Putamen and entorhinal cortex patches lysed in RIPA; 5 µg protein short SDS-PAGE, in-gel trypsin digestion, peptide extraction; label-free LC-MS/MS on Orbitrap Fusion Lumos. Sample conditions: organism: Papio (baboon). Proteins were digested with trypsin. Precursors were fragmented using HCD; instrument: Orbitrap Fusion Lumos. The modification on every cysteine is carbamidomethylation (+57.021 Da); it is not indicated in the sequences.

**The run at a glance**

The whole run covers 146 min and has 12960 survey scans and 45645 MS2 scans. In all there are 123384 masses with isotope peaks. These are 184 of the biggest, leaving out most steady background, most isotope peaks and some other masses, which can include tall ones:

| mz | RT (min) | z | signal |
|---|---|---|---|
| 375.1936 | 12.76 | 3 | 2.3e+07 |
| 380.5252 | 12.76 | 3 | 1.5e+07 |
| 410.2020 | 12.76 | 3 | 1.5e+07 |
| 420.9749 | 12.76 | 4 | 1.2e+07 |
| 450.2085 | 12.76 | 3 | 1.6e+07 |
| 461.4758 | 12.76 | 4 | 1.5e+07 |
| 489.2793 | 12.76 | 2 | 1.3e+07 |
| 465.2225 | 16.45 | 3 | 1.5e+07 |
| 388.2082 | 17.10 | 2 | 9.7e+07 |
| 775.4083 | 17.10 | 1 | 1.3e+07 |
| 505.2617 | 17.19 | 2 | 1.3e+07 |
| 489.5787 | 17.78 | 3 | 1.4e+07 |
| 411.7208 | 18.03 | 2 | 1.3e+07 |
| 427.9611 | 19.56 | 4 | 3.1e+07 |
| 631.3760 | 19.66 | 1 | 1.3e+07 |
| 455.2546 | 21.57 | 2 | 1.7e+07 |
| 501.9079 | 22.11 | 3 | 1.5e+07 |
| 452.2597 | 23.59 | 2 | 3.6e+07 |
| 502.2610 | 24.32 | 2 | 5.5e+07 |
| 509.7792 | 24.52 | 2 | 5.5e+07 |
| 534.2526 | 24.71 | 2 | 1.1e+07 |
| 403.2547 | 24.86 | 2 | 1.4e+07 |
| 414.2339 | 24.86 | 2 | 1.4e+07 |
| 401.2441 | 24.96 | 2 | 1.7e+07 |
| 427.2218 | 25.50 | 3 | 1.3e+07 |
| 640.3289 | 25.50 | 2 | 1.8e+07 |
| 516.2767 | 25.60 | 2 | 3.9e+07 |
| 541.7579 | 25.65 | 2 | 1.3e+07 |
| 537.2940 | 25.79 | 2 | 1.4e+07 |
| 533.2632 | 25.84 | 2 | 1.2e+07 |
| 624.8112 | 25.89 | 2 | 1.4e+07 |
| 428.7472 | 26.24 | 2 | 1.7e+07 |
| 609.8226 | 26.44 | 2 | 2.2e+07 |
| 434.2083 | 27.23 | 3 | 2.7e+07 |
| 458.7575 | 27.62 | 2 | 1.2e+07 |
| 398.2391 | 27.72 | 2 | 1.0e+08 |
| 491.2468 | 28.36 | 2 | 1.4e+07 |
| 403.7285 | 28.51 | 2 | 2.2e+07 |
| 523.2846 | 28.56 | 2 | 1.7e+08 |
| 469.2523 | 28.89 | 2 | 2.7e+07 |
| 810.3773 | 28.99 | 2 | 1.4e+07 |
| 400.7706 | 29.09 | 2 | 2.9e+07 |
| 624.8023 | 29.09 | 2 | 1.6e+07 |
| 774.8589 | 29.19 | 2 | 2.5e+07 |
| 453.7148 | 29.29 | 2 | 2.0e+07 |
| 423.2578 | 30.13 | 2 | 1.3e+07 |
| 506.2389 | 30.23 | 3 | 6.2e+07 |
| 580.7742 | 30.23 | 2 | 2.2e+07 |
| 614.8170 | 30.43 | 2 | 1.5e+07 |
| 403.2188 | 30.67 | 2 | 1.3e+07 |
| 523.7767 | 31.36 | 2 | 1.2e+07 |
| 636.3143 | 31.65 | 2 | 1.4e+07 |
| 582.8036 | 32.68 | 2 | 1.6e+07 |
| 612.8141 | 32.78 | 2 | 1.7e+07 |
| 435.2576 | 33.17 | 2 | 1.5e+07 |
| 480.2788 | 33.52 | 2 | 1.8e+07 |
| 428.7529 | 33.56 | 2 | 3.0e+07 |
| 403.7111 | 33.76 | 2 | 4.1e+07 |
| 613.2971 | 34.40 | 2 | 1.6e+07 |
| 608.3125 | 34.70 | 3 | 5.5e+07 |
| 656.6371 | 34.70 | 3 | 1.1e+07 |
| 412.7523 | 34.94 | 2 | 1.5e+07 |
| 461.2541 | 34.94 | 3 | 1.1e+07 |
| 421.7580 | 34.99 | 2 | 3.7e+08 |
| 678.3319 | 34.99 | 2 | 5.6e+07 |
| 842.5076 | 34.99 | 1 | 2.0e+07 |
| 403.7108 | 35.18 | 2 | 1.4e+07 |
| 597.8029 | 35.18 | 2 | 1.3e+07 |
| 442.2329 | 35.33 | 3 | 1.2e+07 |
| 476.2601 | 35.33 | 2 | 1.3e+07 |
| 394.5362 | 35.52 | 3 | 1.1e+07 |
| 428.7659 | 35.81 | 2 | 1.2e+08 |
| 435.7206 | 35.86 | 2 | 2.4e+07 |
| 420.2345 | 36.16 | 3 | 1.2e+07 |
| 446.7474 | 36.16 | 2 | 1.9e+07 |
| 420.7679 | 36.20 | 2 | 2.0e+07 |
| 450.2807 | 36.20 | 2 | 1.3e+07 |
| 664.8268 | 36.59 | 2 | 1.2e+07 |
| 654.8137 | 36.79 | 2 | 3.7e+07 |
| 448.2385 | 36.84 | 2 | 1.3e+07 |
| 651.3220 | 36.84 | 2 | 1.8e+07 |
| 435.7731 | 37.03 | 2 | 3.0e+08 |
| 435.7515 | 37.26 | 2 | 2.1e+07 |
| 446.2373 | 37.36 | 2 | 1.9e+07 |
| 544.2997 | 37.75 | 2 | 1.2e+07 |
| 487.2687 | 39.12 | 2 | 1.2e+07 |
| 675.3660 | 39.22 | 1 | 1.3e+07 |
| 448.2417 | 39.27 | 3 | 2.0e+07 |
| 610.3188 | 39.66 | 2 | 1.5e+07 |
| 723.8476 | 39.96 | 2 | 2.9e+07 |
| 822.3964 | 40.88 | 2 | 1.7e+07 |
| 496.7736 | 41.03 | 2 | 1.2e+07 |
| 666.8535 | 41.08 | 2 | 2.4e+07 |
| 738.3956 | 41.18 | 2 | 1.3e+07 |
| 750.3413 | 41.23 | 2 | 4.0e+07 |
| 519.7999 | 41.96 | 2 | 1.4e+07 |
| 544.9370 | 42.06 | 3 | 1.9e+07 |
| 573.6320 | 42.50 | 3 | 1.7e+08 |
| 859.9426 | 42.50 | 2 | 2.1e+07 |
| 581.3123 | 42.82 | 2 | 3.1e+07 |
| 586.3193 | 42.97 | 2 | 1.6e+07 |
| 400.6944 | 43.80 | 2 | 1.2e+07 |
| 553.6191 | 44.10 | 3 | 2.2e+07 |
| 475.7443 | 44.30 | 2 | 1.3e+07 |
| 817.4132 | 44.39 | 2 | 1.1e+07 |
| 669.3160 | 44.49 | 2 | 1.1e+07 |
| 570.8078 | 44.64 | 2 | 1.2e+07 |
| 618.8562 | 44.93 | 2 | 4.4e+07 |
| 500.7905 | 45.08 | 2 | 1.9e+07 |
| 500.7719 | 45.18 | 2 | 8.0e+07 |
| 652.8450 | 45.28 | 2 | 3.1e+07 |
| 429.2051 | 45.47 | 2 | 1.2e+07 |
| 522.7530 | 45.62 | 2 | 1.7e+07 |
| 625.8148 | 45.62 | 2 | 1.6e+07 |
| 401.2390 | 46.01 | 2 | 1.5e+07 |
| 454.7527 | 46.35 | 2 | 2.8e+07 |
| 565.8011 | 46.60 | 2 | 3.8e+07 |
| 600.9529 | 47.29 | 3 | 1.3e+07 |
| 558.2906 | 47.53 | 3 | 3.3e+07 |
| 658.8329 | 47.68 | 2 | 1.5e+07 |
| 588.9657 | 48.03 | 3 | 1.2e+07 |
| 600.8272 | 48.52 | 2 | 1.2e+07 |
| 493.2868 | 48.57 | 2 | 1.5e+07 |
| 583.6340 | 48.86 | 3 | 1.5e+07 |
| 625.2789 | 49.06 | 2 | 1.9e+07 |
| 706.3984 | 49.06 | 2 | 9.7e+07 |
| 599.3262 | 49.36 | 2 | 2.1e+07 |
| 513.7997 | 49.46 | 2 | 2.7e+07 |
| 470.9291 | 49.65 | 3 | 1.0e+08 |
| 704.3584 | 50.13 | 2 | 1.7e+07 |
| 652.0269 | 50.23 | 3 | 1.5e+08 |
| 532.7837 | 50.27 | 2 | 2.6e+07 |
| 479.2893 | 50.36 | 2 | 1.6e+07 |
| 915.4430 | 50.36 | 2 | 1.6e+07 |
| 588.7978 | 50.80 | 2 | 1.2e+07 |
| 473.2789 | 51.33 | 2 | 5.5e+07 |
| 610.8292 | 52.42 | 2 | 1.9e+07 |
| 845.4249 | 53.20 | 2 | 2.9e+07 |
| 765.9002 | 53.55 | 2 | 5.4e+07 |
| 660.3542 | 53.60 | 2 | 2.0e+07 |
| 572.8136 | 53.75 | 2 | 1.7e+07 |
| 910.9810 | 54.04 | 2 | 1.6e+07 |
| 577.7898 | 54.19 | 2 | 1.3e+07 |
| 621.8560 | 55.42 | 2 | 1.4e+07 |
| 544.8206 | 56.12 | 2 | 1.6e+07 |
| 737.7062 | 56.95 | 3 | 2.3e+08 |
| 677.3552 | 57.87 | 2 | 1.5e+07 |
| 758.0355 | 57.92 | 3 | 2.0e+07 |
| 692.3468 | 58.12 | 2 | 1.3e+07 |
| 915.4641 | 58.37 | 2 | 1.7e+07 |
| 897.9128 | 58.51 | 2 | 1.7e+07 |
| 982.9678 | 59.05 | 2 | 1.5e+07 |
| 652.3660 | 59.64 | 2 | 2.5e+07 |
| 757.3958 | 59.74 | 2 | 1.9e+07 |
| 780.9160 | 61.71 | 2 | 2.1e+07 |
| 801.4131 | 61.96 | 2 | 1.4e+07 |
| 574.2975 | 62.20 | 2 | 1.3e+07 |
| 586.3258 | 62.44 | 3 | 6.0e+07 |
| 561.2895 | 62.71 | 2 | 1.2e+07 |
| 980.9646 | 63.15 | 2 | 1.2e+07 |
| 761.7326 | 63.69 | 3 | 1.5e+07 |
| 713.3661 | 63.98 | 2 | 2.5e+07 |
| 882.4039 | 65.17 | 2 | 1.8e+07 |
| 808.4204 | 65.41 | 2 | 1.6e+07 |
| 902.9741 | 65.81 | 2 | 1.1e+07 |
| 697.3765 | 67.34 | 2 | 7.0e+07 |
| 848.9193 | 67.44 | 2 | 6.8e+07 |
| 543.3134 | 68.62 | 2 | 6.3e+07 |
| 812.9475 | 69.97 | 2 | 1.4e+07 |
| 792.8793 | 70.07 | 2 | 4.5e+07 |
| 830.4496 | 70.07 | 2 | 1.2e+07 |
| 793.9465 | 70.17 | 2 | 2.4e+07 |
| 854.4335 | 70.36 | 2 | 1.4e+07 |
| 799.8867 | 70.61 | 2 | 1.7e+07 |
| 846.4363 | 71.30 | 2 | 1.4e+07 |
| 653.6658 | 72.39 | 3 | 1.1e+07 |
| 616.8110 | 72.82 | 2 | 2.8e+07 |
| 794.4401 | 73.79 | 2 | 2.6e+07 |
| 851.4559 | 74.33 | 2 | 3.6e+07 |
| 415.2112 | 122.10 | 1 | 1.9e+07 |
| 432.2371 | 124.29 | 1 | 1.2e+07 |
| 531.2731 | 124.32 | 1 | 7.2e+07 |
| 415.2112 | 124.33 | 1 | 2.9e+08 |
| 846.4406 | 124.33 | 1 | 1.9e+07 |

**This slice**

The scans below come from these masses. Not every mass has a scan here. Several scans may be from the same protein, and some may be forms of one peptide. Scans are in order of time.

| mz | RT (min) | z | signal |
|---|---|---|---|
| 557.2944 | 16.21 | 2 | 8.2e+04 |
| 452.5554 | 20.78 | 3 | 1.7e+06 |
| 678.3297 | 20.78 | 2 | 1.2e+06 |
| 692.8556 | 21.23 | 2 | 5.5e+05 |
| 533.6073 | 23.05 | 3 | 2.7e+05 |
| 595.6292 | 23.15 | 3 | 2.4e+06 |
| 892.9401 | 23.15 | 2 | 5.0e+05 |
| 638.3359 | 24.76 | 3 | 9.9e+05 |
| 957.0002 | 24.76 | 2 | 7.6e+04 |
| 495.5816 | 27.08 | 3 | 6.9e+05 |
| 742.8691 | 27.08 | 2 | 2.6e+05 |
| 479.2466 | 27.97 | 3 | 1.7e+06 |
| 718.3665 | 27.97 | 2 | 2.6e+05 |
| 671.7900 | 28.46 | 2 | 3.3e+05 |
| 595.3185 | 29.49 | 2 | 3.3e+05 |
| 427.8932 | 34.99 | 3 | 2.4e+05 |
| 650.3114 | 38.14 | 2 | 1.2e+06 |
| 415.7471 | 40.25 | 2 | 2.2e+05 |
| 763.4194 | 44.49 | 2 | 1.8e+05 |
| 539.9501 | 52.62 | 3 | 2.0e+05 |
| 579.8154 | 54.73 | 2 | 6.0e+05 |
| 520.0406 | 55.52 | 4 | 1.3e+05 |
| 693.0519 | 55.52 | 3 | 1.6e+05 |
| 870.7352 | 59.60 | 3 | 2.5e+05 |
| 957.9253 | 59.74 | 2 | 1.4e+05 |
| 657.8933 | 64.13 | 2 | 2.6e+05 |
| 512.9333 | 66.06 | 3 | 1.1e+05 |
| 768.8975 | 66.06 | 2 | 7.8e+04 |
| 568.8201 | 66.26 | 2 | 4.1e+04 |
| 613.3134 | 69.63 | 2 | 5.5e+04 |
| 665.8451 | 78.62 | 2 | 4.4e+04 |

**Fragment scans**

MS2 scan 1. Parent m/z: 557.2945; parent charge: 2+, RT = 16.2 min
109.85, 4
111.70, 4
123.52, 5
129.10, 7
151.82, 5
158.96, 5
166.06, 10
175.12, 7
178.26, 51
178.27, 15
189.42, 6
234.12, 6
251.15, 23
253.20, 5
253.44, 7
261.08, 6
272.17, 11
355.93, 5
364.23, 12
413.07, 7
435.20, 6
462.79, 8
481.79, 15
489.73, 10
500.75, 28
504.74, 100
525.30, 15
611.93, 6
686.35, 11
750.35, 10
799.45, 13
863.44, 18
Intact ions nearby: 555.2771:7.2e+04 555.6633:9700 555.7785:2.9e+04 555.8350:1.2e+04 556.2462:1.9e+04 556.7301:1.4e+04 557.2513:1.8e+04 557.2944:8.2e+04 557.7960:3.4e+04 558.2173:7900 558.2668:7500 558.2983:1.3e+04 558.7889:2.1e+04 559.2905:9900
Leading candidate: HLLSGSCIAR
ID confidence: 0.90
Ions assigned: 175.12 = y1 | 251.15 = b2 | 364.23 = b3 | 750.35 = y7 | 863.44 = y8

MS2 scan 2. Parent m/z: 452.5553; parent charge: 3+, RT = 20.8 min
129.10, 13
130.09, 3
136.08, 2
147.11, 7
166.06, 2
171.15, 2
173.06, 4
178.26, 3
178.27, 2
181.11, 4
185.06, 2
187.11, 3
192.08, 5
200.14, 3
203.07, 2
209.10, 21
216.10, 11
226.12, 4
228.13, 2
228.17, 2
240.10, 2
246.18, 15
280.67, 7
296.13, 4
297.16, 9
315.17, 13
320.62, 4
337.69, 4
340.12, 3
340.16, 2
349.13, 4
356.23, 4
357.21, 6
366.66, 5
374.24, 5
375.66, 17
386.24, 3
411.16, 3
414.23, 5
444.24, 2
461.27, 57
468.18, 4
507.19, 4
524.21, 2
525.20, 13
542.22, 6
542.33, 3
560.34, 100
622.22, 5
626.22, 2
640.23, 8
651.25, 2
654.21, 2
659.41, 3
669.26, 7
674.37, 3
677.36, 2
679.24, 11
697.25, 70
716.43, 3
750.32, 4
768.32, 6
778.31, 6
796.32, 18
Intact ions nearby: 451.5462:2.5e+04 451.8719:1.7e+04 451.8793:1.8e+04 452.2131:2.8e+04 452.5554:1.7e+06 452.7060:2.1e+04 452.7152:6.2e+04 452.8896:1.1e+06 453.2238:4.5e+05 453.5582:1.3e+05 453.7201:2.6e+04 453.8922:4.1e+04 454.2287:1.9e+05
Leading candidate: AHSDGGDGVVSQVK
ID confidence: 0.99
Ions assigned: 129.10 = y1-H2O | 130.09 = y1-NH3 | 147.11 = y1 | 173.06 = internal-DG | 181.11 = a2 | 185.06 = internal-SD-H2O | 187.11 = internal-VS | 200.14 = internal-QV-CO | 203.07 = internal-SD | 209.10 = b2 | 216.10 = internal-SQ | 228.13 = internal-QV | 228.17 = y2-H2O | 246.18 = y2 | 280.67 = y5(2+) | 296.13 = b3 | 297.16 = internal-VSQ-H2O | 315.17 = internal-VSQ | 320.62 = b7(2+) | 340.12 = b8-H2O(2+) | 349.13 = b8(2+) | 356.23 = y3-H2O | 357.21 = y3-NH3 | 374.24 = y3 | 411.16 = b4 | 414.23 = internal-VVSQ | 444.24 = y4-NH3 | 461.27 = y4 | 468.18 = b5 | 507.19 = b6-H2O | 525.20 = b6 | 542.33 = y5-H2O | 560.34 = y5 | 622.22 = b7-H2O | 640.23 = b7 | 659.41 = y6 | 669.26 = a8 | 679.24 = b8-H2O | 697.25 = b8 | 716.43 = y7 | 768.32 = a9 | 778.31 = b9-H2O | 796.32 = b9

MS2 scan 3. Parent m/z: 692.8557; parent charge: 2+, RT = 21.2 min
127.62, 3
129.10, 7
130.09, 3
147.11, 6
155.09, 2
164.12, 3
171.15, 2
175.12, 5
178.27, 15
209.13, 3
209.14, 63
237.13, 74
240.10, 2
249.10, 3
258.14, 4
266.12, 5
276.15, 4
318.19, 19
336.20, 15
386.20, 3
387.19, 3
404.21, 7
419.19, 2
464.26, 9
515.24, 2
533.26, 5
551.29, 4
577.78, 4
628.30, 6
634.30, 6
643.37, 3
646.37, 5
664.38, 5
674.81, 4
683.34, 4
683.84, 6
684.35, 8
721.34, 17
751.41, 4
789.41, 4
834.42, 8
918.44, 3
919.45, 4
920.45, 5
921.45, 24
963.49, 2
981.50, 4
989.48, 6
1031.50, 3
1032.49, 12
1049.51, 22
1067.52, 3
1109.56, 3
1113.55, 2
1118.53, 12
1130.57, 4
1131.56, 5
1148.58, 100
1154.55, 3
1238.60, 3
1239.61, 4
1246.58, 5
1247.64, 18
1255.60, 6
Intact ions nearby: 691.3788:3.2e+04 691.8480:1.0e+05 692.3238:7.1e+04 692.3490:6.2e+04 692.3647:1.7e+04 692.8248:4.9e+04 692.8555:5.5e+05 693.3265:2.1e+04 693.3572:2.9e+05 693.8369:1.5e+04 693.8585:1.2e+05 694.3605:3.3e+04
Leading candidate: HVVQSISTEQEK
ID confidence: 0.99
Ions assigned: 129.10 = y1-H2O | 130.09 = y1-NH3 | 147.11 = y1 | 209.14 = a2 | 237.13 = b2 | 258.14 = y2-H2O | 276.15 = y2 | 318.19 = b3-H2O | 336.20 = b3 | 386.20 = y3-H2O | 387.19 = y3-NH3 | 404.21 = y3 | 464.26 = b4 | 515.24 = y4-H2O | 533.26 = y4 | 551.29 = b5 | 634.30 = y5 | 646.37 = b6-H2O | 664.38 = b6 | 683.84 = precursor-H2O(2+) | 684.35 = precursor-NH3(2+) | 721.34 = y6 | 751.41 = b7 | 834.42 = y7 | 921.45 = y8 | 963.49 = b9-H2O | 981.50 = b9 | 1031.50 = y9-H2O | 1032.49 = y9-NH3 | 1049.51 = y9 | 1109.56 = b10 | 1130.57 = y10-H2O | 1131.56 = y10-NH3 | 1148.58 = y10 | 1238.60 = b11 | 1239.61 = b11 M+1 | 1247.64 = y11

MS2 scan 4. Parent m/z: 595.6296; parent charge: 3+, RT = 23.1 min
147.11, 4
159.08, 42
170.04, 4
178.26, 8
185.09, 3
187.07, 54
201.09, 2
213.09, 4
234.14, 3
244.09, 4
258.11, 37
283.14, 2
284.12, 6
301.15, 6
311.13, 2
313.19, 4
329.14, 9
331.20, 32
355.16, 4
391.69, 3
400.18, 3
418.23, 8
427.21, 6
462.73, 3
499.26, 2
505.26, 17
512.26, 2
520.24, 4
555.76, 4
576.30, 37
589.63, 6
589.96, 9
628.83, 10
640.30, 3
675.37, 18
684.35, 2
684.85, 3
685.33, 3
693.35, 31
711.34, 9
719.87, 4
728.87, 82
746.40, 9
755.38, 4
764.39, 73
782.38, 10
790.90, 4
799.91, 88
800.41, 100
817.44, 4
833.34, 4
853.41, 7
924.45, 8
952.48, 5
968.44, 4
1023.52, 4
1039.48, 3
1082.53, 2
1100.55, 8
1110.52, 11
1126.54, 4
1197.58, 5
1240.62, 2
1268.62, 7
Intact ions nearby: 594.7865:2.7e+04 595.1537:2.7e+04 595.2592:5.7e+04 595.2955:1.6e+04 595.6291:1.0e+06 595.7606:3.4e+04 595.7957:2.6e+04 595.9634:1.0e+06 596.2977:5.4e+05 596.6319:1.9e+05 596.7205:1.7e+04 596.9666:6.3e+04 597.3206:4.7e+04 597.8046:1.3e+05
Leading candidate: GEAAAERPGEAAVASSPSK
ID confidence: 0.99
Ions assigned: 147.11 = y1 | 159.08 = a2 | 185.09 = internal-SP | 187.07 = b2 | 201.09 = internal-EA | 234.14 = y2 | 258.11 = b3 | 284.12 = internal-PGE | 301.15 = a4 | 311.13 = b4-H2O | 313.19 = y3-H2O | 329.14 = b4 | 331.20 = y3 | 355.16 = internal-PGEA | 391.69 = b8(2+) | 400.18 = b5 | 418.23 = y4 | 505.26 = y5 | 520.24 = b11(2+) | 555.76 = b12(2+) | 576.30 = y6 | 589.63 = precursor-H2O(3+) | 589.96 = precursor-H2O(3+) M+1 | 628.83 = y13(2+) | 675.37 = y7 | 684.35 = y14-H2O(2+) | 684.85 = y14-H2O(2+) M+1 | 685.33 = b7 | 693.35 = y14(2+) | 719.87 = y15-H2O(2+) | 728.87 = y15(2+) | 746.40 = y8 | 755.38 = y16-H2O(2+) | 764.39 = y16(2+) | 782.38 = b8 | 790.90 = y17-H2O(2+) | 799.91 = y17(2+) | 800.41 = y9-NH3 | 817.44 = y9 | 968.44 = b10 | 1039.48 = b11 | 1100.55 = y12 | 1110.52 = b12

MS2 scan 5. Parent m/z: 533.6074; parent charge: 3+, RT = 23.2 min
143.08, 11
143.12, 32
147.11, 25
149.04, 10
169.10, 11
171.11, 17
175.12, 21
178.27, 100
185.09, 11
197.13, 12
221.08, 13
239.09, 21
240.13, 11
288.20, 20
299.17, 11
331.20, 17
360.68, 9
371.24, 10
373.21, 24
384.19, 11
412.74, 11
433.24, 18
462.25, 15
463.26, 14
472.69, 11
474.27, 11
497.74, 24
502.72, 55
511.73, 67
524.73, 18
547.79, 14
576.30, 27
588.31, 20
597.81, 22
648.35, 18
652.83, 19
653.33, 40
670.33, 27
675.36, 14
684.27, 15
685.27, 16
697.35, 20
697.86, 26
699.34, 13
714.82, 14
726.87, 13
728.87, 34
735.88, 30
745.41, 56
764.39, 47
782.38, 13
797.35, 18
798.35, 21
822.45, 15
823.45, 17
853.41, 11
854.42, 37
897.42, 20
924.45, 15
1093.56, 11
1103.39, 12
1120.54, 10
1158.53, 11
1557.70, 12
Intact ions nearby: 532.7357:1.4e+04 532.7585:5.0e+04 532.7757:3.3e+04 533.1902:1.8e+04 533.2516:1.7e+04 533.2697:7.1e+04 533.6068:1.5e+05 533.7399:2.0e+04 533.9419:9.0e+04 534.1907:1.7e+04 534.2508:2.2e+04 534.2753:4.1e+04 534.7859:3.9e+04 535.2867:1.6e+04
Relative to scan 4, this peptide measures about 186.07 Da lighter. Shared peaks include scan 4's y1, y3, y6, y7, y15(2+) and y16(2+). Shifted by that mass: that scan's b4 to 143.08 (b2 here), b10 to 782.38 (b8 here), b11 to 853.41 (b9 here), b12 to 924.45 (b10 here).
Leading candidate: AAAERPGEAAVASSPSK
ID confidence: 0.99
Ions assigned: 143.08 = b2 | 147.11 = y1 | 331.20 = y3 | 547.79 = b12(2+) | 576.30 = y6 | 675.36 = y7 | 728.87 = y15(2+) | 764.39 = y16(2+) | 782.38 = b8 | 853.41 = b9 | 924.45 = b10

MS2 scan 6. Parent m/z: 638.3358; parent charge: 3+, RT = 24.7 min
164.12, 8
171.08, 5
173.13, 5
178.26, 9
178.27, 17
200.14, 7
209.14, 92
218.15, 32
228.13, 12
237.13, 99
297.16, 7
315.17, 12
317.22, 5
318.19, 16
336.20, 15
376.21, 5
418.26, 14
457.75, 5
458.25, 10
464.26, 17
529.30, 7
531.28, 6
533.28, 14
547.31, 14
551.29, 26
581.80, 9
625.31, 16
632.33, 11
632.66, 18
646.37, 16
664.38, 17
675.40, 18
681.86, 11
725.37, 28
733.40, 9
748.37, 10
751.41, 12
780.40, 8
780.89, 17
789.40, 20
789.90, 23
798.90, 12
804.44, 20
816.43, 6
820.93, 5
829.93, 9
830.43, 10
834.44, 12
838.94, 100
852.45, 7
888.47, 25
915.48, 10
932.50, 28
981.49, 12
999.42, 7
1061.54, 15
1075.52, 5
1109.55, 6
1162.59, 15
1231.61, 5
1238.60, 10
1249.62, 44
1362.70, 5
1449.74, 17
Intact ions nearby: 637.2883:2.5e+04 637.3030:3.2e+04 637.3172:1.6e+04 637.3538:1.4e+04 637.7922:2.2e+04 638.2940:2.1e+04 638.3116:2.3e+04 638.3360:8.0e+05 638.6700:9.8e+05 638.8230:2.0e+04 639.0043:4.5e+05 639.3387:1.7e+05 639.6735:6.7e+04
Against scan 3, this peptide measures about 528.29 Da heavier. Recurring here: that scan's b3, b4, b5, b6, b7, b9, b10 and b11. Shifted by that mass: that scan's y1 to 675.40 (y6 here), y2 to 804.44 (y7 here), y3 to 932.50 (y8 here), y4 to 1061.54 (y9 here), y5 to 1162.59 (y10 here).
Leading candidate: HVVQSISTEQEKETVAK
ID confidence: 0.99
Ions assigned: 200.14 = y2-H2O | 209.14 = a2 | 218.15 = y2 | 228.13 = internal-VQ | 237.13 = b2 | 297.16 = internal-VQS-H2O | 315.17 = internal-VQS | 317.22 = y3 | 318.19 = b3-H2O | 336.20 = b3 | 376.21 = b7(2+) | 418.26 = y4 | 457.75 = y8-H2O(2+) | 458.25 = y8-NH3(2+) | 464.26 = b4 | 529.30 = y5-H2O | 531.28 = y9(2+) | 533.28 = b5-H2O | 547.31 = y5 | 551.29 = b5 | 581.80 = y10(2+) | 625.31 = y11(2+) | 632.33 = precursor-H2O(3+) | 632.66 = precursor-NH3(3+) | 646.37 = b6-H2O | 664.38 = b6 | 675.40 = y6 | 681.86 = y12(2+) | 725.37 = y13(2+) | 733.40 = b7-H2O | 748.37 = b13(2+) | 751.41 = b7 | 780.40 = y14-H2O(2+) | 780.89 = y14-NH3(2+) | 789.40 = y14(2+) | 789.90 = y14(2+) M+1 | 798.90 = b14(2+) | 804.44 = y7 | 829.93 = y15-H2O(2+) | 830.43 = y15-NH3(2+) | 834.44 = b8-H2O | 838.94 = y15(2+) | 852.45 = b8 | 888.47 = y16(2+) | 915.48 = y8-NH3 | 932.50 = y8 | 981.49 = b9 | 1061.54 = y9 | 1109.55 = b10 | 1162.59 = y10 | 1231.61 = y11-H2O | 1238.60 = b11 | 1249.62 = y11 | 1362.70 = y12 | 1449.74 = y13

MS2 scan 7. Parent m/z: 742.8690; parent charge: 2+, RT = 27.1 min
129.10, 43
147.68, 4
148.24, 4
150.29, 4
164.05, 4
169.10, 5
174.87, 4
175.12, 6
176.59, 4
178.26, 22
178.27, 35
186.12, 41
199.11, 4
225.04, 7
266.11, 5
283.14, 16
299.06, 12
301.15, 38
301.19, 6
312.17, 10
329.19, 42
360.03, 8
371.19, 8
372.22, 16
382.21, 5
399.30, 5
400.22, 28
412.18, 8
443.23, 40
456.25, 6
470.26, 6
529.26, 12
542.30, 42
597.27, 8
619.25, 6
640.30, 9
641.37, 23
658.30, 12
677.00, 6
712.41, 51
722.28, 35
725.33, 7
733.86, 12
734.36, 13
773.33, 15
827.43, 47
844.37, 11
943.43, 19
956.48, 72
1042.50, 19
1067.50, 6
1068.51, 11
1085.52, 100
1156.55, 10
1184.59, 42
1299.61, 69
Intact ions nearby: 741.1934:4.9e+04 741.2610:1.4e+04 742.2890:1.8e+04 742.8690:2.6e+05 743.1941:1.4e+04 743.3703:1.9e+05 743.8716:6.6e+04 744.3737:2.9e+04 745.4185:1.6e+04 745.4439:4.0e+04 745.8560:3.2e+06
Leading candidate: GKDVEEDAVVNPGR
ID confidence: 0.99
Ions assigned: 169.10 = b2-NH3 | 175.12 = y1 | 186.12 = b2 | 283.14 = b3-H2O | 301.15 = b3 | 312.17 = y3-NH3 | 329.19 = y3 | 372.22 = a4 | 382.21 = b4-H2O | 400.22 = b4 | 443.23 = y4 | 529.26 = b5 | 542.30 = y5 | 640.30 = b6-H2O | 641.37 = y6 | 658.30 = b6 | 712.41 = y7 | 733.86 = precursor-H2O(2+) | 734.36 = precursor-H2O(2+) M+1 | 773.33 = b7 | 827.43 = y8 | 844.37 = b8 | 943.43 = b9 | 956.48 = y9 | 1042.50 = b10 | 1067.50 = y10-H2O | 1085.52 = y10 | 1156.55 = b11 | 1184.59 = y11 | 1299.61 = y12

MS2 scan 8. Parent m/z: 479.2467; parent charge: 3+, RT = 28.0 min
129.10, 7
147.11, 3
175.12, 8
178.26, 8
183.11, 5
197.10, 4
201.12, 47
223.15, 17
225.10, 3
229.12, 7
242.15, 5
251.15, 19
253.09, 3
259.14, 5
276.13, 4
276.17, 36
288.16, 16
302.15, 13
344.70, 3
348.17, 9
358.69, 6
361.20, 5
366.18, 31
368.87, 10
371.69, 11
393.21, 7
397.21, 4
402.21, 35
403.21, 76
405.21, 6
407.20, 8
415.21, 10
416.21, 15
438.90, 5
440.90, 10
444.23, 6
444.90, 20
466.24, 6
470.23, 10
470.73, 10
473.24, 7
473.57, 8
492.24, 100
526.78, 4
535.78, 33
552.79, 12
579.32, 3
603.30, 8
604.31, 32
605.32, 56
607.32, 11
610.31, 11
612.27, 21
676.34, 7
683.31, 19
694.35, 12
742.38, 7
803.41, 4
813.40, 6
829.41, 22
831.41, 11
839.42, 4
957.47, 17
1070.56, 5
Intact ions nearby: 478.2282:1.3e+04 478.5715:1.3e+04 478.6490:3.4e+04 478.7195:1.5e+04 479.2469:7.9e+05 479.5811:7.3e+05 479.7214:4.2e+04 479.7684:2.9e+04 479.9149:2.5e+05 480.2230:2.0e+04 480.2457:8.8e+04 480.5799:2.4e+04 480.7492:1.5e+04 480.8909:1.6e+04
Leading candidate: DLHIQSHISETR
ID confidence: 0.99
Ions assigned: 175.12 = y1 | 197.10 = internal-SH-CO | 201.12 = a2 | 223.15 = internal-LH-CO | 225.10 = internal-SH | 229.12 = b2 | 242.15 = internal-IQ | 251.15 = internal-LH | 259.14 = y2-NH3 | 276.17 = y2 | 348.17 = b3-H2O | 366.18 = b3 | 371.69 = y6(2+) | 403.21 = y10(3+) | 405.21 = y3 | 407.20 = b7-H2O(2+) | 415.21 = y7(2+) | 416.21 = b7(2+) | 440.90 = y11(3+) | 466.24 = internal-HIQS | 470.23 = y8-H2O(2+) | 470.73 = y8-NH3(2+) | 473.24 = precursor-H2O(3+) | 473.57 = precursor-NH3(3+) | 492.24 = y4 | 526.78 = y9-H2O(2+) | 535.78 = y9(2+) | 579.32 = a5 | 604.31 = y10(2+) | 605.32 = y5 | 607.32 = b5 | 676.34 = b6-H2O | 694.35 = b6 | 742.38 = y6 | 803.41 = a7 | 813.40 = b7-H2O | 829.41 = y7 | 831.41 = b7 | 957.47 = y8 | 1070.56 = y9

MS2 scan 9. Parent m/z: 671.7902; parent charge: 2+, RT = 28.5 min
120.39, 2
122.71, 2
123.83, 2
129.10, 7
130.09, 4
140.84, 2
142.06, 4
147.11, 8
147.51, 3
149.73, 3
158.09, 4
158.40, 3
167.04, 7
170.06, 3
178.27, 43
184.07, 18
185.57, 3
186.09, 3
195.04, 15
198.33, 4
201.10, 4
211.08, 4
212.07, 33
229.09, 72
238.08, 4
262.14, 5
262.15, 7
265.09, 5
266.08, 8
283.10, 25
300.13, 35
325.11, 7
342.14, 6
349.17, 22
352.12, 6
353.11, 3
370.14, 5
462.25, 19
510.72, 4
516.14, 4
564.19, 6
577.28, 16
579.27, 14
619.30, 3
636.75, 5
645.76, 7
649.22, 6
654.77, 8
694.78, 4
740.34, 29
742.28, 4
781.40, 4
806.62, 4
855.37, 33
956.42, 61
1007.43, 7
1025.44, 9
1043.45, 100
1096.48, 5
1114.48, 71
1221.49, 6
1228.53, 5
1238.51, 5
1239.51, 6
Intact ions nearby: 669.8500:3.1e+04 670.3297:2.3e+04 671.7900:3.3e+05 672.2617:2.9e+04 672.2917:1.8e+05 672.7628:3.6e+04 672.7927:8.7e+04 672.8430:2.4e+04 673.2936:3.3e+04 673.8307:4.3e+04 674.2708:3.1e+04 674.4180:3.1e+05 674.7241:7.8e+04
Leading candidate: NNASTDYDLSDK
ID confidence: 0.99
Ions assigned: 129.10 = y1-H2O | 130.09 = y1-NH3 | 147.11 = y1 | 158.09 = internal-NA-CO | 186.09 = internal-NA | 201.10 = a2 | 211.08 = b2-H2O | 212.07 = b2-NH3 | 229.09 = b2 | 262.14 = y2 | 283.10 = b3-NH3 | 300.13 = b3 | 349.17 = y3 | 370.14 = b4-NH3 | 462.25 = y4 | 577.28 = y5 | 740.34 = y6 | 855.37 = y7 | 956.42 = y8 | 1025.44 = y9-H2O | 1043.45 = y9 | 1096.48 = y10-H2O | 1114.48 = y10 | 1228.53 = y11

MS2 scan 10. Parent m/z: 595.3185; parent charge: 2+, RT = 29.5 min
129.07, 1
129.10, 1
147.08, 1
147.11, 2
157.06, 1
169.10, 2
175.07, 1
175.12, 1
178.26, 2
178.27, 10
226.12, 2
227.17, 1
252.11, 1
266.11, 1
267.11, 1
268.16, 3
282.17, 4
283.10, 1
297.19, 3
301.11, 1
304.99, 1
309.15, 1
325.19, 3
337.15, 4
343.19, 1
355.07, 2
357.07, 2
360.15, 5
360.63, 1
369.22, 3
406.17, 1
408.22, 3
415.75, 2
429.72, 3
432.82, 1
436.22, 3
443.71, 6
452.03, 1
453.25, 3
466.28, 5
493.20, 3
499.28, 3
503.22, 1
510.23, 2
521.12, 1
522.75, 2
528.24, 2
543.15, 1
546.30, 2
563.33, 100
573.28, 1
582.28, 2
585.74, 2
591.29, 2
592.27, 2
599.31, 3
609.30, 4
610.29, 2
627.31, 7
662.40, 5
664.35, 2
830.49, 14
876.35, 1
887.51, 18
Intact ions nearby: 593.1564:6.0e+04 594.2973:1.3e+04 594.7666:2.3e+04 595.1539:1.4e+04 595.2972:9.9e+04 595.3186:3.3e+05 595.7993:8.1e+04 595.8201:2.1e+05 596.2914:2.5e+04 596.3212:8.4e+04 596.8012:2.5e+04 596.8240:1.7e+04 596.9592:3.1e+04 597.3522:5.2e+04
Leading candidate: SSQGPAVPPPPR
ID confidence: 0.99
Ions assigned: 147.08 = a2 | 157.06 = b2-H2O | 169.10 = internal-PA | 175.07 = b2 | 175.12 = y1 | 226.12 = internal-GPA | 268.16 = internal-PAV | 325.19 = internal-GPAV | 360.15 = b4 | 369.22 = y3 | 415.75 = y8(2+) | 466.28 = y4 | 510.23 = b6-H2O | 528.24 = b6 | 546.30 = y5-NH3 | 563.33 = y5 | 599.31 = a7 | 609.30 = b7-H2O | 610.29 = b7-NH3 | 627.31 = b7 | 662.40 = y6 | 830.49 = y8 | 887.51 = y9

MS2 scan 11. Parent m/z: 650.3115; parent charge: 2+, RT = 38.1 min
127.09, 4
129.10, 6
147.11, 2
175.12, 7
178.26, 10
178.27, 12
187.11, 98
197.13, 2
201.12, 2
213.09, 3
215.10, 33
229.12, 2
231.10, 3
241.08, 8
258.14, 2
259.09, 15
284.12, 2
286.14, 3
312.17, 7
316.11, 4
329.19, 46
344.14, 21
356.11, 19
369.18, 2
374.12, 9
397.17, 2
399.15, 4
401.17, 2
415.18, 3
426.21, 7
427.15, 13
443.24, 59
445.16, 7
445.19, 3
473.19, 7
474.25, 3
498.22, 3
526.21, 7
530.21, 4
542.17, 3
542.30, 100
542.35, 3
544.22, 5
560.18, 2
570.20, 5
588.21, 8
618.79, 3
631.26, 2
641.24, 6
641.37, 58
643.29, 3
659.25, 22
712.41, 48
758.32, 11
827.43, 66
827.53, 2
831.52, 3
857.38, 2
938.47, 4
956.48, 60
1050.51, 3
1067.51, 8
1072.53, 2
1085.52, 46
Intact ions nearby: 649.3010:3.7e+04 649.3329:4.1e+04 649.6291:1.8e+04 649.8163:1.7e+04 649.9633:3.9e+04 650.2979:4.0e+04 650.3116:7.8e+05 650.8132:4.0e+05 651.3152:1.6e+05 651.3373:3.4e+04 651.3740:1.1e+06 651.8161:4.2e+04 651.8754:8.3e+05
Relative to scan 7, the neutral mass is about 185.12 Da lighter. Shared peaks include that scan's y3, y4, y5, y6, y7, y8, y9 and y10. Shifted by that mass: scan 7's b4 to 215.10 (b2 here), b5 to 344.14 (b3 here), b6 to 473.19 (b4 here), b7 to 588.21 (b5 here), b8 to 659.25 (b6 here).
Leading candidate: DVEEDAVVNPGR
ID confidence: 0.99
Ions assigned: 175.12 = y1 | 187.11 = a2 | 201.12 = internal-VE-CO | 215.10 = b2 | 229.12 = internal-VE | 231.10 = internal-EE-CO | 241.08 = internal-EE-H2O | 259.09 = internal-EE | 286.14 = internal-DAV | 312.17 = y3-NH3 | 316.11 = internal-EDA | 329.19 = y3 | 344.14 = b3 | 356.11 = internal-EED-H2O | 374.12 = internal-EED | 415.18 = internal-EDAV | 426.21 = y4-NH3 | 443.24 = y4 | 445.16 = internal-EEDA | 445.19 = a4 | 473.19 = b4 | 542.30 = y5 | 570.20 = b5-H2O | 588.21 = b5 | 631.26 = a6 | 641.24 = b6-H2O | 641.37 = y6 | 659.25 = b6 | 712.41 = y7 | 758.32 = b7 | 827.43 = y8 | 857.38 = b8 | 938.47 = y9-H2O | 956.48 = y9 | 1067.51 = y10-H2O | 1085.52 = y10

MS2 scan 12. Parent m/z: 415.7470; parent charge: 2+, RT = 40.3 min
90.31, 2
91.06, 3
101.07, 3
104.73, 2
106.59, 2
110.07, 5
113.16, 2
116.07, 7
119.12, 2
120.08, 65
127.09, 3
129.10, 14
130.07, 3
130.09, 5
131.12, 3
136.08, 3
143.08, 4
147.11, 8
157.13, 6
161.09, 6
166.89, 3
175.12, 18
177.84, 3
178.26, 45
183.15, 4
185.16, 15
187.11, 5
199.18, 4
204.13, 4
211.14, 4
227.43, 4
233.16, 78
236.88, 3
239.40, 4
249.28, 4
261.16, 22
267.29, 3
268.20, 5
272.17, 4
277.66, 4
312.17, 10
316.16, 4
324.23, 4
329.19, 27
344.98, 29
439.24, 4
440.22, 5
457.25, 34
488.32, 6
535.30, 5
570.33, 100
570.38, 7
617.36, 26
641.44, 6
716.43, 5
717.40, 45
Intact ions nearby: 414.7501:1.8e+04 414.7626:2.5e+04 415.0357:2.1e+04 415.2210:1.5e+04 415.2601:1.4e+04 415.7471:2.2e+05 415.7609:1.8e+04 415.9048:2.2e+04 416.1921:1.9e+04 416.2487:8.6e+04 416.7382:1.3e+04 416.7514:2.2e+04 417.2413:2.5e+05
Leading candidate: LFLQGPR
ID confidence: 0.99
Ions assigned: 101.07 = Q immonium | 120.08 = F immonium | 175.12 = y1 | 233.16 = a2 | 261.16 = b2 | 272.17 = y2 | 312.17 = y3-NH3 | 329.19 = y3 | 439.24 = y4-H2O | 440.22 = y4-NH3 | 457.25 = y4 | 570.33 = y5 | 717.40 = y6

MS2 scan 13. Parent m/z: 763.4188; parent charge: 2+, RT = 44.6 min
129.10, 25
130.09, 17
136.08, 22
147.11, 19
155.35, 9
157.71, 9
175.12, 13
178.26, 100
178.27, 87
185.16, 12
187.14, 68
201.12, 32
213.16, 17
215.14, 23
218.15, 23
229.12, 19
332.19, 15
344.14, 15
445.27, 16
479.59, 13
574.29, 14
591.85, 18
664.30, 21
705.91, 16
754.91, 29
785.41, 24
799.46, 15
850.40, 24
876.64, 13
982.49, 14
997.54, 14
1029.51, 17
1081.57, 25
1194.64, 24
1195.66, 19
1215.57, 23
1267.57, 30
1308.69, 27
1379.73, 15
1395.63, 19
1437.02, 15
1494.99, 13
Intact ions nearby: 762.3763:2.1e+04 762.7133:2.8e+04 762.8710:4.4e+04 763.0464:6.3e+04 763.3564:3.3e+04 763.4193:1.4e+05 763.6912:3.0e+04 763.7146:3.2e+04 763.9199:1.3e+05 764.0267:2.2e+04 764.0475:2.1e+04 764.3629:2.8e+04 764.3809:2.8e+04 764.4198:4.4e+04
Leading candidate: DLDINRPGTVLNAK
ID confidence: 0.99
Ions assigned: 129.10 = y1-H2O | 130.09 = y1-NH3 | 147.11 = y1 | 201.12 = a2 | 218.15 = y2 | 229.12 = b2 | 332.19 = y3 | 344.14 = b3 | 445.27 = y4 | 591.85 = y11(2+) | 705.91 = y13(2+) | 754.91 = precursor-NH3(2+) | 799.46 = y8 | 982.49 = b9 | 1081.57 = b10 | 1194.64 = b11 | 1308.69 = b12 | 1379.73 = b13

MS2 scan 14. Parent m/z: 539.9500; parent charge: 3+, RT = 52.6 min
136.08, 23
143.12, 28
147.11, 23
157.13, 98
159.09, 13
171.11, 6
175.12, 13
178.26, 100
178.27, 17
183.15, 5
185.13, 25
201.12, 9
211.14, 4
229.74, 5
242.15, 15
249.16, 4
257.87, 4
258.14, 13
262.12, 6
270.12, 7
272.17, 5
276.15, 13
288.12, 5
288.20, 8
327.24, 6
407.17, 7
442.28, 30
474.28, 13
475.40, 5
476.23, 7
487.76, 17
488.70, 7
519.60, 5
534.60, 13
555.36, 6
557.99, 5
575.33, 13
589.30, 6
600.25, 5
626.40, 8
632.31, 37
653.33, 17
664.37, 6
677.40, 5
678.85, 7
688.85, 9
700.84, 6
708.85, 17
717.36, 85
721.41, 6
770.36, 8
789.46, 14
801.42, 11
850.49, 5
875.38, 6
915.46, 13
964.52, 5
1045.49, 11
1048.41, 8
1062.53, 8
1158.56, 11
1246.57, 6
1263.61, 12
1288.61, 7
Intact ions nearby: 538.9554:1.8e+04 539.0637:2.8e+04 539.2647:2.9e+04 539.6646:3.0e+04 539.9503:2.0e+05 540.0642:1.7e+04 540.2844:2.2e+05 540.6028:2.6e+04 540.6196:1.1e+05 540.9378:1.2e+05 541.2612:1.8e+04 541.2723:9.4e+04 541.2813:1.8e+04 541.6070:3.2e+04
Leading candidate: ALGISNFNHFQIEK
ID confidence: 0.99
Ions assigned: 143.12 = internal-LG-CO | 147.11 = y1 | 157.13 = a2 | 171.11 = internal-LG | 185.13 = b2 | 201.12 = internal-IS | 242.15 = b3 | 258.14 = y2-H2O | 262.12 = internal-NF | 276.15 = y2 | 632.31 = y10(2+) | 664.37 = y5 | 688.85 = y11(2+) | 708.85 = y12-NH3(2+) | 717.36 = y12(2+) | 801.42 = y6 | 915.46 = y7 | 1062.53 = y8 | 1158.56 = y9-H2O | 1246.57 = y10-NH3 | 1263.61 = y10

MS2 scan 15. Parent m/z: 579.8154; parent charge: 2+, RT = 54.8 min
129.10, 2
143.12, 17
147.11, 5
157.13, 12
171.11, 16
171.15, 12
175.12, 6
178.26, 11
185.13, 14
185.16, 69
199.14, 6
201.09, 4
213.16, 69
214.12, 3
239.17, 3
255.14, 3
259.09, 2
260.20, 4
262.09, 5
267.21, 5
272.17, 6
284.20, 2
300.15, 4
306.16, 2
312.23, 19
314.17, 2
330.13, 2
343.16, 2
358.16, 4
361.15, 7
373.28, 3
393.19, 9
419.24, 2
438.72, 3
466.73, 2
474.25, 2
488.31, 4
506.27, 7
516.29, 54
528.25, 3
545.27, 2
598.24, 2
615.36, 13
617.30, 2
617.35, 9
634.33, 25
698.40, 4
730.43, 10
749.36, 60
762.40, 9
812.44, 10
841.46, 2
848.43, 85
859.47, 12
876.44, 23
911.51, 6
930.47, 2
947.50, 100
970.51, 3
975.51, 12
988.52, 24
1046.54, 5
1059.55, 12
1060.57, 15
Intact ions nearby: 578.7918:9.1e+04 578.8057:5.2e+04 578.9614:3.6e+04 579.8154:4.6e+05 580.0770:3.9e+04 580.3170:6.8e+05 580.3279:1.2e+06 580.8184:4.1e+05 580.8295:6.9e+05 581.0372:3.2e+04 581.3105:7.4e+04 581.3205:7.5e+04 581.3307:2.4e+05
Leading candidate: VAEEIEDIIK
ID confidence: 0.90
Ions assigned: 129.10 = y1-H2O | 143.12 = a2 | 147.11 = y1 | 171.11 = b2 | 260.20 = y2 | 300.15 = b3 | 373.28 = y3 | 488.31 = y4 | 617.35 = y5 | 730.43 = y6 | 841.46 = y7-H2O | 859.47 = y7 | 970.51 = y8-H2O | 988.52 = y8 | 1059.55 = y9

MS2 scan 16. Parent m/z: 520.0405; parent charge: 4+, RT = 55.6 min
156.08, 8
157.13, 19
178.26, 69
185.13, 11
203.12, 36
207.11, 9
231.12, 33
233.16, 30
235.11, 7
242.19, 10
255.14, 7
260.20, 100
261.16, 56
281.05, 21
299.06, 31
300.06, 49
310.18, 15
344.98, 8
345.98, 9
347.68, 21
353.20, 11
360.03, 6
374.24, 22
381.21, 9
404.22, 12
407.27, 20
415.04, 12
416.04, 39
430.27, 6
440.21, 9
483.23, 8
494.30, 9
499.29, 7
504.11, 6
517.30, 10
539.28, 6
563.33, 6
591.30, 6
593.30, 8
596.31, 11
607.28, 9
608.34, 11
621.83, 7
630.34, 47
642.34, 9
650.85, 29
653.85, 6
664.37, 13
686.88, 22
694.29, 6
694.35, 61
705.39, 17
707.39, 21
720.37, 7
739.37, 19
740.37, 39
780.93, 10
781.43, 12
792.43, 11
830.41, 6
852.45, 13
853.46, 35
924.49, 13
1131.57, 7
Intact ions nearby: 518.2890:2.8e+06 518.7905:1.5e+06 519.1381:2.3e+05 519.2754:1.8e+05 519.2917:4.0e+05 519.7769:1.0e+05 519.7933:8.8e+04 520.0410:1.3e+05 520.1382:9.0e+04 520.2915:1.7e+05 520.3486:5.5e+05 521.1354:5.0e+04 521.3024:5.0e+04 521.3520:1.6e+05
Leading candidate: KTSLSFLNRPDLPNLAYK
ID confidence: 0.99
Ions assigned: 310.18 = y2 | 353.20 = y6(2+) | 381.21 = y3 | 430.27 = b4 | 440.21 = internal-DLPN | 483.23 = internal-NRPD | 494.30 = y4 | 499.29 = b5-H2O | 517.30 = b5 | 608.34 = y5 | 621.83 = b11-NH3(2+) | 630.34 = b11(2+) | 642.34 = y11-NH3(2+) | 650.85 = y11(2+) | 664.37 = b6 | 686.88 = b12(2+) | 705.39 = y6 | 707.39 = y12(2+) | 780.93 = y13(2+) | 781.43 = y13(2+) M+1 | 792.43 = b14(2+)

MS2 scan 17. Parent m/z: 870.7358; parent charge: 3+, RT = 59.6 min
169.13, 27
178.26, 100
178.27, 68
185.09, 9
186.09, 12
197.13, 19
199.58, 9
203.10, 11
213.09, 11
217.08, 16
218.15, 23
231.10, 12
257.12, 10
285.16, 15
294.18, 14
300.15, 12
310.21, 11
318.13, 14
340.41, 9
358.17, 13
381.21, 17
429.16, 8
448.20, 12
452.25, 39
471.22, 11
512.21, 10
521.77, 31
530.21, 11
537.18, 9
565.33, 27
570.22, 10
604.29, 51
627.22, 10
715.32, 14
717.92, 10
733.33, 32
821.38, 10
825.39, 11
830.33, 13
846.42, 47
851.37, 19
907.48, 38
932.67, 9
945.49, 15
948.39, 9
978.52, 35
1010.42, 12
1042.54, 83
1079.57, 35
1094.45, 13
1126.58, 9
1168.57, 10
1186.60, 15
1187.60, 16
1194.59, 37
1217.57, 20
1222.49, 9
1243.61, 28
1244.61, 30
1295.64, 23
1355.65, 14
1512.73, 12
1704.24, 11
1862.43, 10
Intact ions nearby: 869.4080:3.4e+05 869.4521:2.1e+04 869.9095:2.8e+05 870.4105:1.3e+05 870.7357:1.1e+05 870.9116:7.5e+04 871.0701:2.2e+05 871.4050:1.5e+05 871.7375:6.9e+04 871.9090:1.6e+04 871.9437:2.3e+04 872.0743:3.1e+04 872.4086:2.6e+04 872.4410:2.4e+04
Leading candidate: LGNADDFNYTQQGGSPVIEGVDDAK
ID confidence: 0.99
Ions assigned: 218.15 = y2 | 285.16 = b3 | 300.15 = internal-IEG | 310.21 = internal-PVI | 358.17 = y7-H2O(2+) | 448.20 = y4 | 471.22 = b5 | 521.77 = y10(2+) | 604.29 = y6 | 715.32 = y7-H2O | 733.33 = y7 | 830.33 = b8-NH3 | 846.42 = y8 | 945.49 = y9 | 1010.42 = b9 | 1042.54 = y10 | 1094.45 = b10-NH3 | 1186.60 = y12 | 1187.60 = y12 M+1 | 1222.49 = b11-NH3 | 1243.61 = y13 | 1244.61 = y13 M+1
Probably mixed in: ETTDTDTADQVIASFK (2+, m/z 871.41): 231.10 = b2 | 294.18 = y2 | 381.21 = y3 | 452.25 = y4 | 565.33 = y5 | 907.48 = y8 | 978.52 = y9 | 1079.57 = y10 | 1194.59 = y11 | 1295.64 = y12

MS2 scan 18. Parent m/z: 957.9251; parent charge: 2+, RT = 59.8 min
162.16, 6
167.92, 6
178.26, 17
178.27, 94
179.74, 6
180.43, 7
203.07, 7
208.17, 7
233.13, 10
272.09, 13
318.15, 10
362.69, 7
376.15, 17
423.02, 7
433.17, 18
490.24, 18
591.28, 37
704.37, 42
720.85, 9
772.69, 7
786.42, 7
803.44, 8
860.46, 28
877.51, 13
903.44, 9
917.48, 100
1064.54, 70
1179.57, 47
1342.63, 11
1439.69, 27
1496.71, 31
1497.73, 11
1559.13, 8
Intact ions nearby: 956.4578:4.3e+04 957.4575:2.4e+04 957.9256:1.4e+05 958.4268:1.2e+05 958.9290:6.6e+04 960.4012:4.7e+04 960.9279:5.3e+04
Leading candidate: SDSEGPYDFGGVLTNSNR
ID confidence: 0.99
Ions assigned: 203.07 = b2 | 272.09 = b3-H2O | 318.15 = internal-GPY | 376.15 = internal-PYD | 433.17 = internal-GPYD | 490.24 = y4 | 591.28 = y5 | 704.37 = y6 | 803.44 = y7 | 860.46 = y8 | 917.48 = y9 | 1064.54 = y10 | 1179.57 = y11 | 1342.63 = y12 | 1439.69 = y13 | 1496.71 = y14

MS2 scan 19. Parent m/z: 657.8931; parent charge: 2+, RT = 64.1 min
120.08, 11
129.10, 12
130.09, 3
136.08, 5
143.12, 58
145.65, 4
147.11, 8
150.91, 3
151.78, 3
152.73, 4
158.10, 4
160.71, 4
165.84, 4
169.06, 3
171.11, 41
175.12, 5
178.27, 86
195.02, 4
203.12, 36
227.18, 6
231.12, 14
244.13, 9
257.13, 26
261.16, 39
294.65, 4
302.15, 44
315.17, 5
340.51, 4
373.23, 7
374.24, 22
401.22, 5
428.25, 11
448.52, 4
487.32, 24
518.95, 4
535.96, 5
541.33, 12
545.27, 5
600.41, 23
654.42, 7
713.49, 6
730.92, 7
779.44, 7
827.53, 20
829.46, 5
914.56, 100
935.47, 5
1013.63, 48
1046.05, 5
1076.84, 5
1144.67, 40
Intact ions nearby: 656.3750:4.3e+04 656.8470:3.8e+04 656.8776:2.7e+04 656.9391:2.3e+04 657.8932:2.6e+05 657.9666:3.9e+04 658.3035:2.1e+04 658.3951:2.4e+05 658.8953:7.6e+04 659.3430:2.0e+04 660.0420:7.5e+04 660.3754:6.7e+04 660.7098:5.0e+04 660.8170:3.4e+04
Leading candidate: AVMVSNILLINK
ID confidence: 0.99
Ions assigned: 129.10 = y1-H2O | 130.09 = y1-NH3 | 143.12 = a2 | 147.11 = y1 | 171.11 = b2 | 203.12 = internal-VM-CO | 227.18 = internal-IL | 231.12 = internal-VM | 244.13 = y2-NH3 | 261.16 = y2 | 302.15 = b3 | 315.17 = internal-SNI | 373.23 = a4 | 374.24 = y3 | 401.22 = b4 | 428.25 = internal-SNIL | 487.32 = y4 | 600.41 = y5 | 713.49 = y6 | 827.53 = y7 | 914.56 = y8 | 1013.63 = y9 | 1144.67 = y10

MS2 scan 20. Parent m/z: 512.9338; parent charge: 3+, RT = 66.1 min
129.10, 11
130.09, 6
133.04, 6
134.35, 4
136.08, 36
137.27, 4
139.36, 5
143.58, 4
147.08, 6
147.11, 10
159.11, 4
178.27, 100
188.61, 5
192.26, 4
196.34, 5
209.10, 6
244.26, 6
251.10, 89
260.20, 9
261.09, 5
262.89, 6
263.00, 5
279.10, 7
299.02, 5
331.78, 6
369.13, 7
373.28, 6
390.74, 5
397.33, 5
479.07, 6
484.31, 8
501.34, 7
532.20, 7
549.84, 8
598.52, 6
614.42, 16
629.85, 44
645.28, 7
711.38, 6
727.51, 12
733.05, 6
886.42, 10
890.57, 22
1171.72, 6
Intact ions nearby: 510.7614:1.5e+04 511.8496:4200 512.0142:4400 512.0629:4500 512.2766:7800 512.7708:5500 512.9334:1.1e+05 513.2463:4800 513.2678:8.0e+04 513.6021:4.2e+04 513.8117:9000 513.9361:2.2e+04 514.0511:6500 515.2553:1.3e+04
Leading candidate: DYCAHYLIQLLK
ID confidence: 0.99
Ions assigned: 129.10 = y1-H2O | 130.09 = y1-NH3 | 133.04 = C(cam) immonium | 136.08 = Y immonium | 147.11 = y1 | 209.10 = internal-AH | 251.10 = a2 | 260.20 = y2 | 261.09 = b2-H2O | 279.10 = b2 | 369.13 = internal-CAH | 373.28 = y3 | 484.31 = y4-NH3 | 501.34 = y4 | 532.20 = internal-YCAH | 549.84 = y9(2+) | 614.42 = y5 | 629.85 = y10(2+) | 711.38 = y11(2+) | 727.51 = y6 | 890.57 = y7

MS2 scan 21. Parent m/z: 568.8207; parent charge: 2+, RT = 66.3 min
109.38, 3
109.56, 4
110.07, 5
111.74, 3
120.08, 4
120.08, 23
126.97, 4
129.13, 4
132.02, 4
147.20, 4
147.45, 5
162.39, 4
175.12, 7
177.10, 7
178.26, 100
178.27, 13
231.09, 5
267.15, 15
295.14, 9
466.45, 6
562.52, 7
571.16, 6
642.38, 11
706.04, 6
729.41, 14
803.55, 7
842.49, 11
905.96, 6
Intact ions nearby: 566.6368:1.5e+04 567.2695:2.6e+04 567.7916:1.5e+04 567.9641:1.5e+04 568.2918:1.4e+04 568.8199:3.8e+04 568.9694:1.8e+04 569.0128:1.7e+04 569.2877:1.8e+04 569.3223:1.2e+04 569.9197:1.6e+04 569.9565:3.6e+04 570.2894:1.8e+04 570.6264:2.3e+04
Leading candidate: FFLSPGLIDK
ID confidence: 0.90
Ions assigned: 120.08 = F immonium | 267.15 = a2 | 295.14 = b2 | 642.38 = y6 | 729.41 = y7 | 842.49 = y8

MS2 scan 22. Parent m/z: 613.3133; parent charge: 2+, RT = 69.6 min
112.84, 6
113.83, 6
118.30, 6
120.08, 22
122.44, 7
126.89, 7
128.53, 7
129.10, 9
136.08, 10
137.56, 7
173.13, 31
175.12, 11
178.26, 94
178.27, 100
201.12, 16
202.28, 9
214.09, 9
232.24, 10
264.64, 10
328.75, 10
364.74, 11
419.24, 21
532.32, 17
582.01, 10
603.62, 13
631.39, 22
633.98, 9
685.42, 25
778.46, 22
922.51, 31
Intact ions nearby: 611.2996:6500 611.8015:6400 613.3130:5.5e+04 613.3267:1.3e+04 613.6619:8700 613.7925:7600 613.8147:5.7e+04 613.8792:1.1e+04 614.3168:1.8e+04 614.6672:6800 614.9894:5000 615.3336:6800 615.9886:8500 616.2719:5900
Leading candidate: DSTGSFVLPFR
ID confidence: 0.99
Ions assigned: 120.08 = F immonium | 175.12 = y1 | 419.24 = y3 | 532.32 = y4 | 631.39 = y5 | 778.46 = y6 | 922.51 = y8

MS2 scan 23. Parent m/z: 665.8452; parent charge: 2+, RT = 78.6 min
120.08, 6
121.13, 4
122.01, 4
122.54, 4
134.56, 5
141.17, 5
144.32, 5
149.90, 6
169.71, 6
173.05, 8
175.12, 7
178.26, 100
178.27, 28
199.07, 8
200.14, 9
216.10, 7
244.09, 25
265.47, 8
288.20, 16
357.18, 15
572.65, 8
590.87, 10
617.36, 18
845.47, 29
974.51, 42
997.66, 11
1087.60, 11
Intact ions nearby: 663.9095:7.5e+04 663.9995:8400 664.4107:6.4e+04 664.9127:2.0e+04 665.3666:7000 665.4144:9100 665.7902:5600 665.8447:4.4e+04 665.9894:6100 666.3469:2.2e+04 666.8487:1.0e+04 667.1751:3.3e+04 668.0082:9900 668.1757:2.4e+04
Leading candidate: DGAIEDIITDLR
ID confidence: 0.99
Ions assigned: 173.05 = b2 | 175.12 = y1 | 216.10 = a3 | 244.09 = b3 | 288.20 = y2 | 357.18 = b4 | 617.36 = y5 | 845.47 = y7 | 974.51 = y8 | 1087.60 = y9

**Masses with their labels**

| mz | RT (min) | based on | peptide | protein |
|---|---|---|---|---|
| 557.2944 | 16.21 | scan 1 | HLLSGSCIAR | D-dopachrome decarboxylase (A0A2I3LT26) |
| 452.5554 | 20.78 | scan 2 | AHSDGGDGVVSQVK | CNTN1 |
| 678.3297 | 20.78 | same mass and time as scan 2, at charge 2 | AHSDGGDGVVSQVK | CNTN1 |
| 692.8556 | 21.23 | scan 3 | HVVQSISTEQEK | ATP5PB |
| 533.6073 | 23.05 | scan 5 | AAAERPGEAAVASSPSK | MARCKS |
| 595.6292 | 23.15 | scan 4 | GEAAAERPGEAAVASSPSK | MARCKS |
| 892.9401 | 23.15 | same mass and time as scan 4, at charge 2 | GEAAAERPGEAAVASSPSK | MARCKS |
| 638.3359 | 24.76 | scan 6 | HVVQSISTEQEKETVAK | ATP5PB |
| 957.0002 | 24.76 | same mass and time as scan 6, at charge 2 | HVVQSISTEQEKETVAK | ATP5PB |
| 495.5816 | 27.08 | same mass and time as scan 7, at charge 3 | GKDVEEDAVVNPGR | PTPRZ1 |
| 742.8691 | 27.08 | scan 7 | GKDVEEDAVVNPGR | PTPRZ1 |
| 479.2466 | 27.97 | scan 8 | DLHIQSHISETR | GDA |
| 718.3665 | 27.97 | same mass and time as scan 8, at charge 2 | DLHIQSHISETR | GDA |
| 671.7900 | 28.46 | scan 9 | NNASTDYDLSDK | RPL3 |
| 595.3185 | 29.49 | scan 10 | SSQGPAVPPPPR | TMEM163 |
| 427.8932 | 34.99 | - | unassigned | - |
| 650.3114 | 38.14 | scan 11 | DVEEDAVVNPGR | PTPRZ1 |
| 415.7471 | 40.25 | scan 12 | LFLQGPR | Pyruvate carboxylase (A0A8J8YQ21) |
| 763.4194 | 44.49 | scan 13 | DLDINRPGTVLNAK | NDRG4 |
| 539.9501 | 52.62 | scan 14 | ALGISNFNHFQIEK | NADP-dependent oxidoreductase domain-containing protein (A0A8I5NJG2) |
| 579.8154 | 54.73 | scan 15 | VAEEIEDIIK | GGCT |
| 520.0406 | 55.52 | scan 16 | KTSLSFLNRPDLPNLAYK | ABHD10 |
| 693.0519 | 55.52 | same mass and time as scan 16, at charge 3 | KTSLSFLNRPDLPNLAYK | ABHD10 |
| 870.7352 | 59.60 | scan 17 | LGNADDFNYTQQGGSPVIEGVDDAK | Unconventional myosin-Va (A0A2I3LUX1) |
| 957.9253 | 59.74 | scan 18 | SDSEGPYDFGGVLTNSNR | SCAI |
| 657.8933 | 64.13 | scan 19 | AVMVSNILLINK | GDA |
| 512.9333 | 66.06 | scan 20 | DYCAHYLIQLLK | NDUFB7 |
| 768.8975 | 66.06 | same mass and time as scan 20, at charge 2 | DYCAHYLIQLLK | NDUFB7 |
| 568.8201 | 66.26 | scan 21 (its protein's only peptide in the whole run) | FFLSPGLIDK | TMEM43 (rests on one peptide) |
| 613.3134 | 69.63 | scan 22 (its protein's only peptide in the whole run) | DSTGSFVLPFR | C9orf72 (rests on one peptide) |
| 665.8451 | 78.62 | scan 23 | DGAIEDIITDLR | FMNL2 |

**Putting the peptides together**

- Scans 3 and 6: 2 peptides of ATP synthase subunit b (ATP5PB, A0A096N2L0, Papio anubis). These scans cover residues 222-238 of its 256 residues.
- Scans 4 and 5: 2 peptides of Myristoylated alanine-rich C-kinase substrate (MARCKS, A0A8I5NF96, Papio anubis). These scans cover residues 12-30 of its 332 residues.
- Scans 7 and 11: 2 peptides of Receptor-type tyrosine-protein phosphatase zeta (PTPRZ1, A0A096MQ68, Papio anubis). These scans cover residues 434-447 of its 2319 residues.
- Scans 8 and 19: 2 peptides of Guanine deaminase (GDA, A0A096P1R9, Papio anubis). These scans cover residues 234-245 and 346-357 of its 472 residues.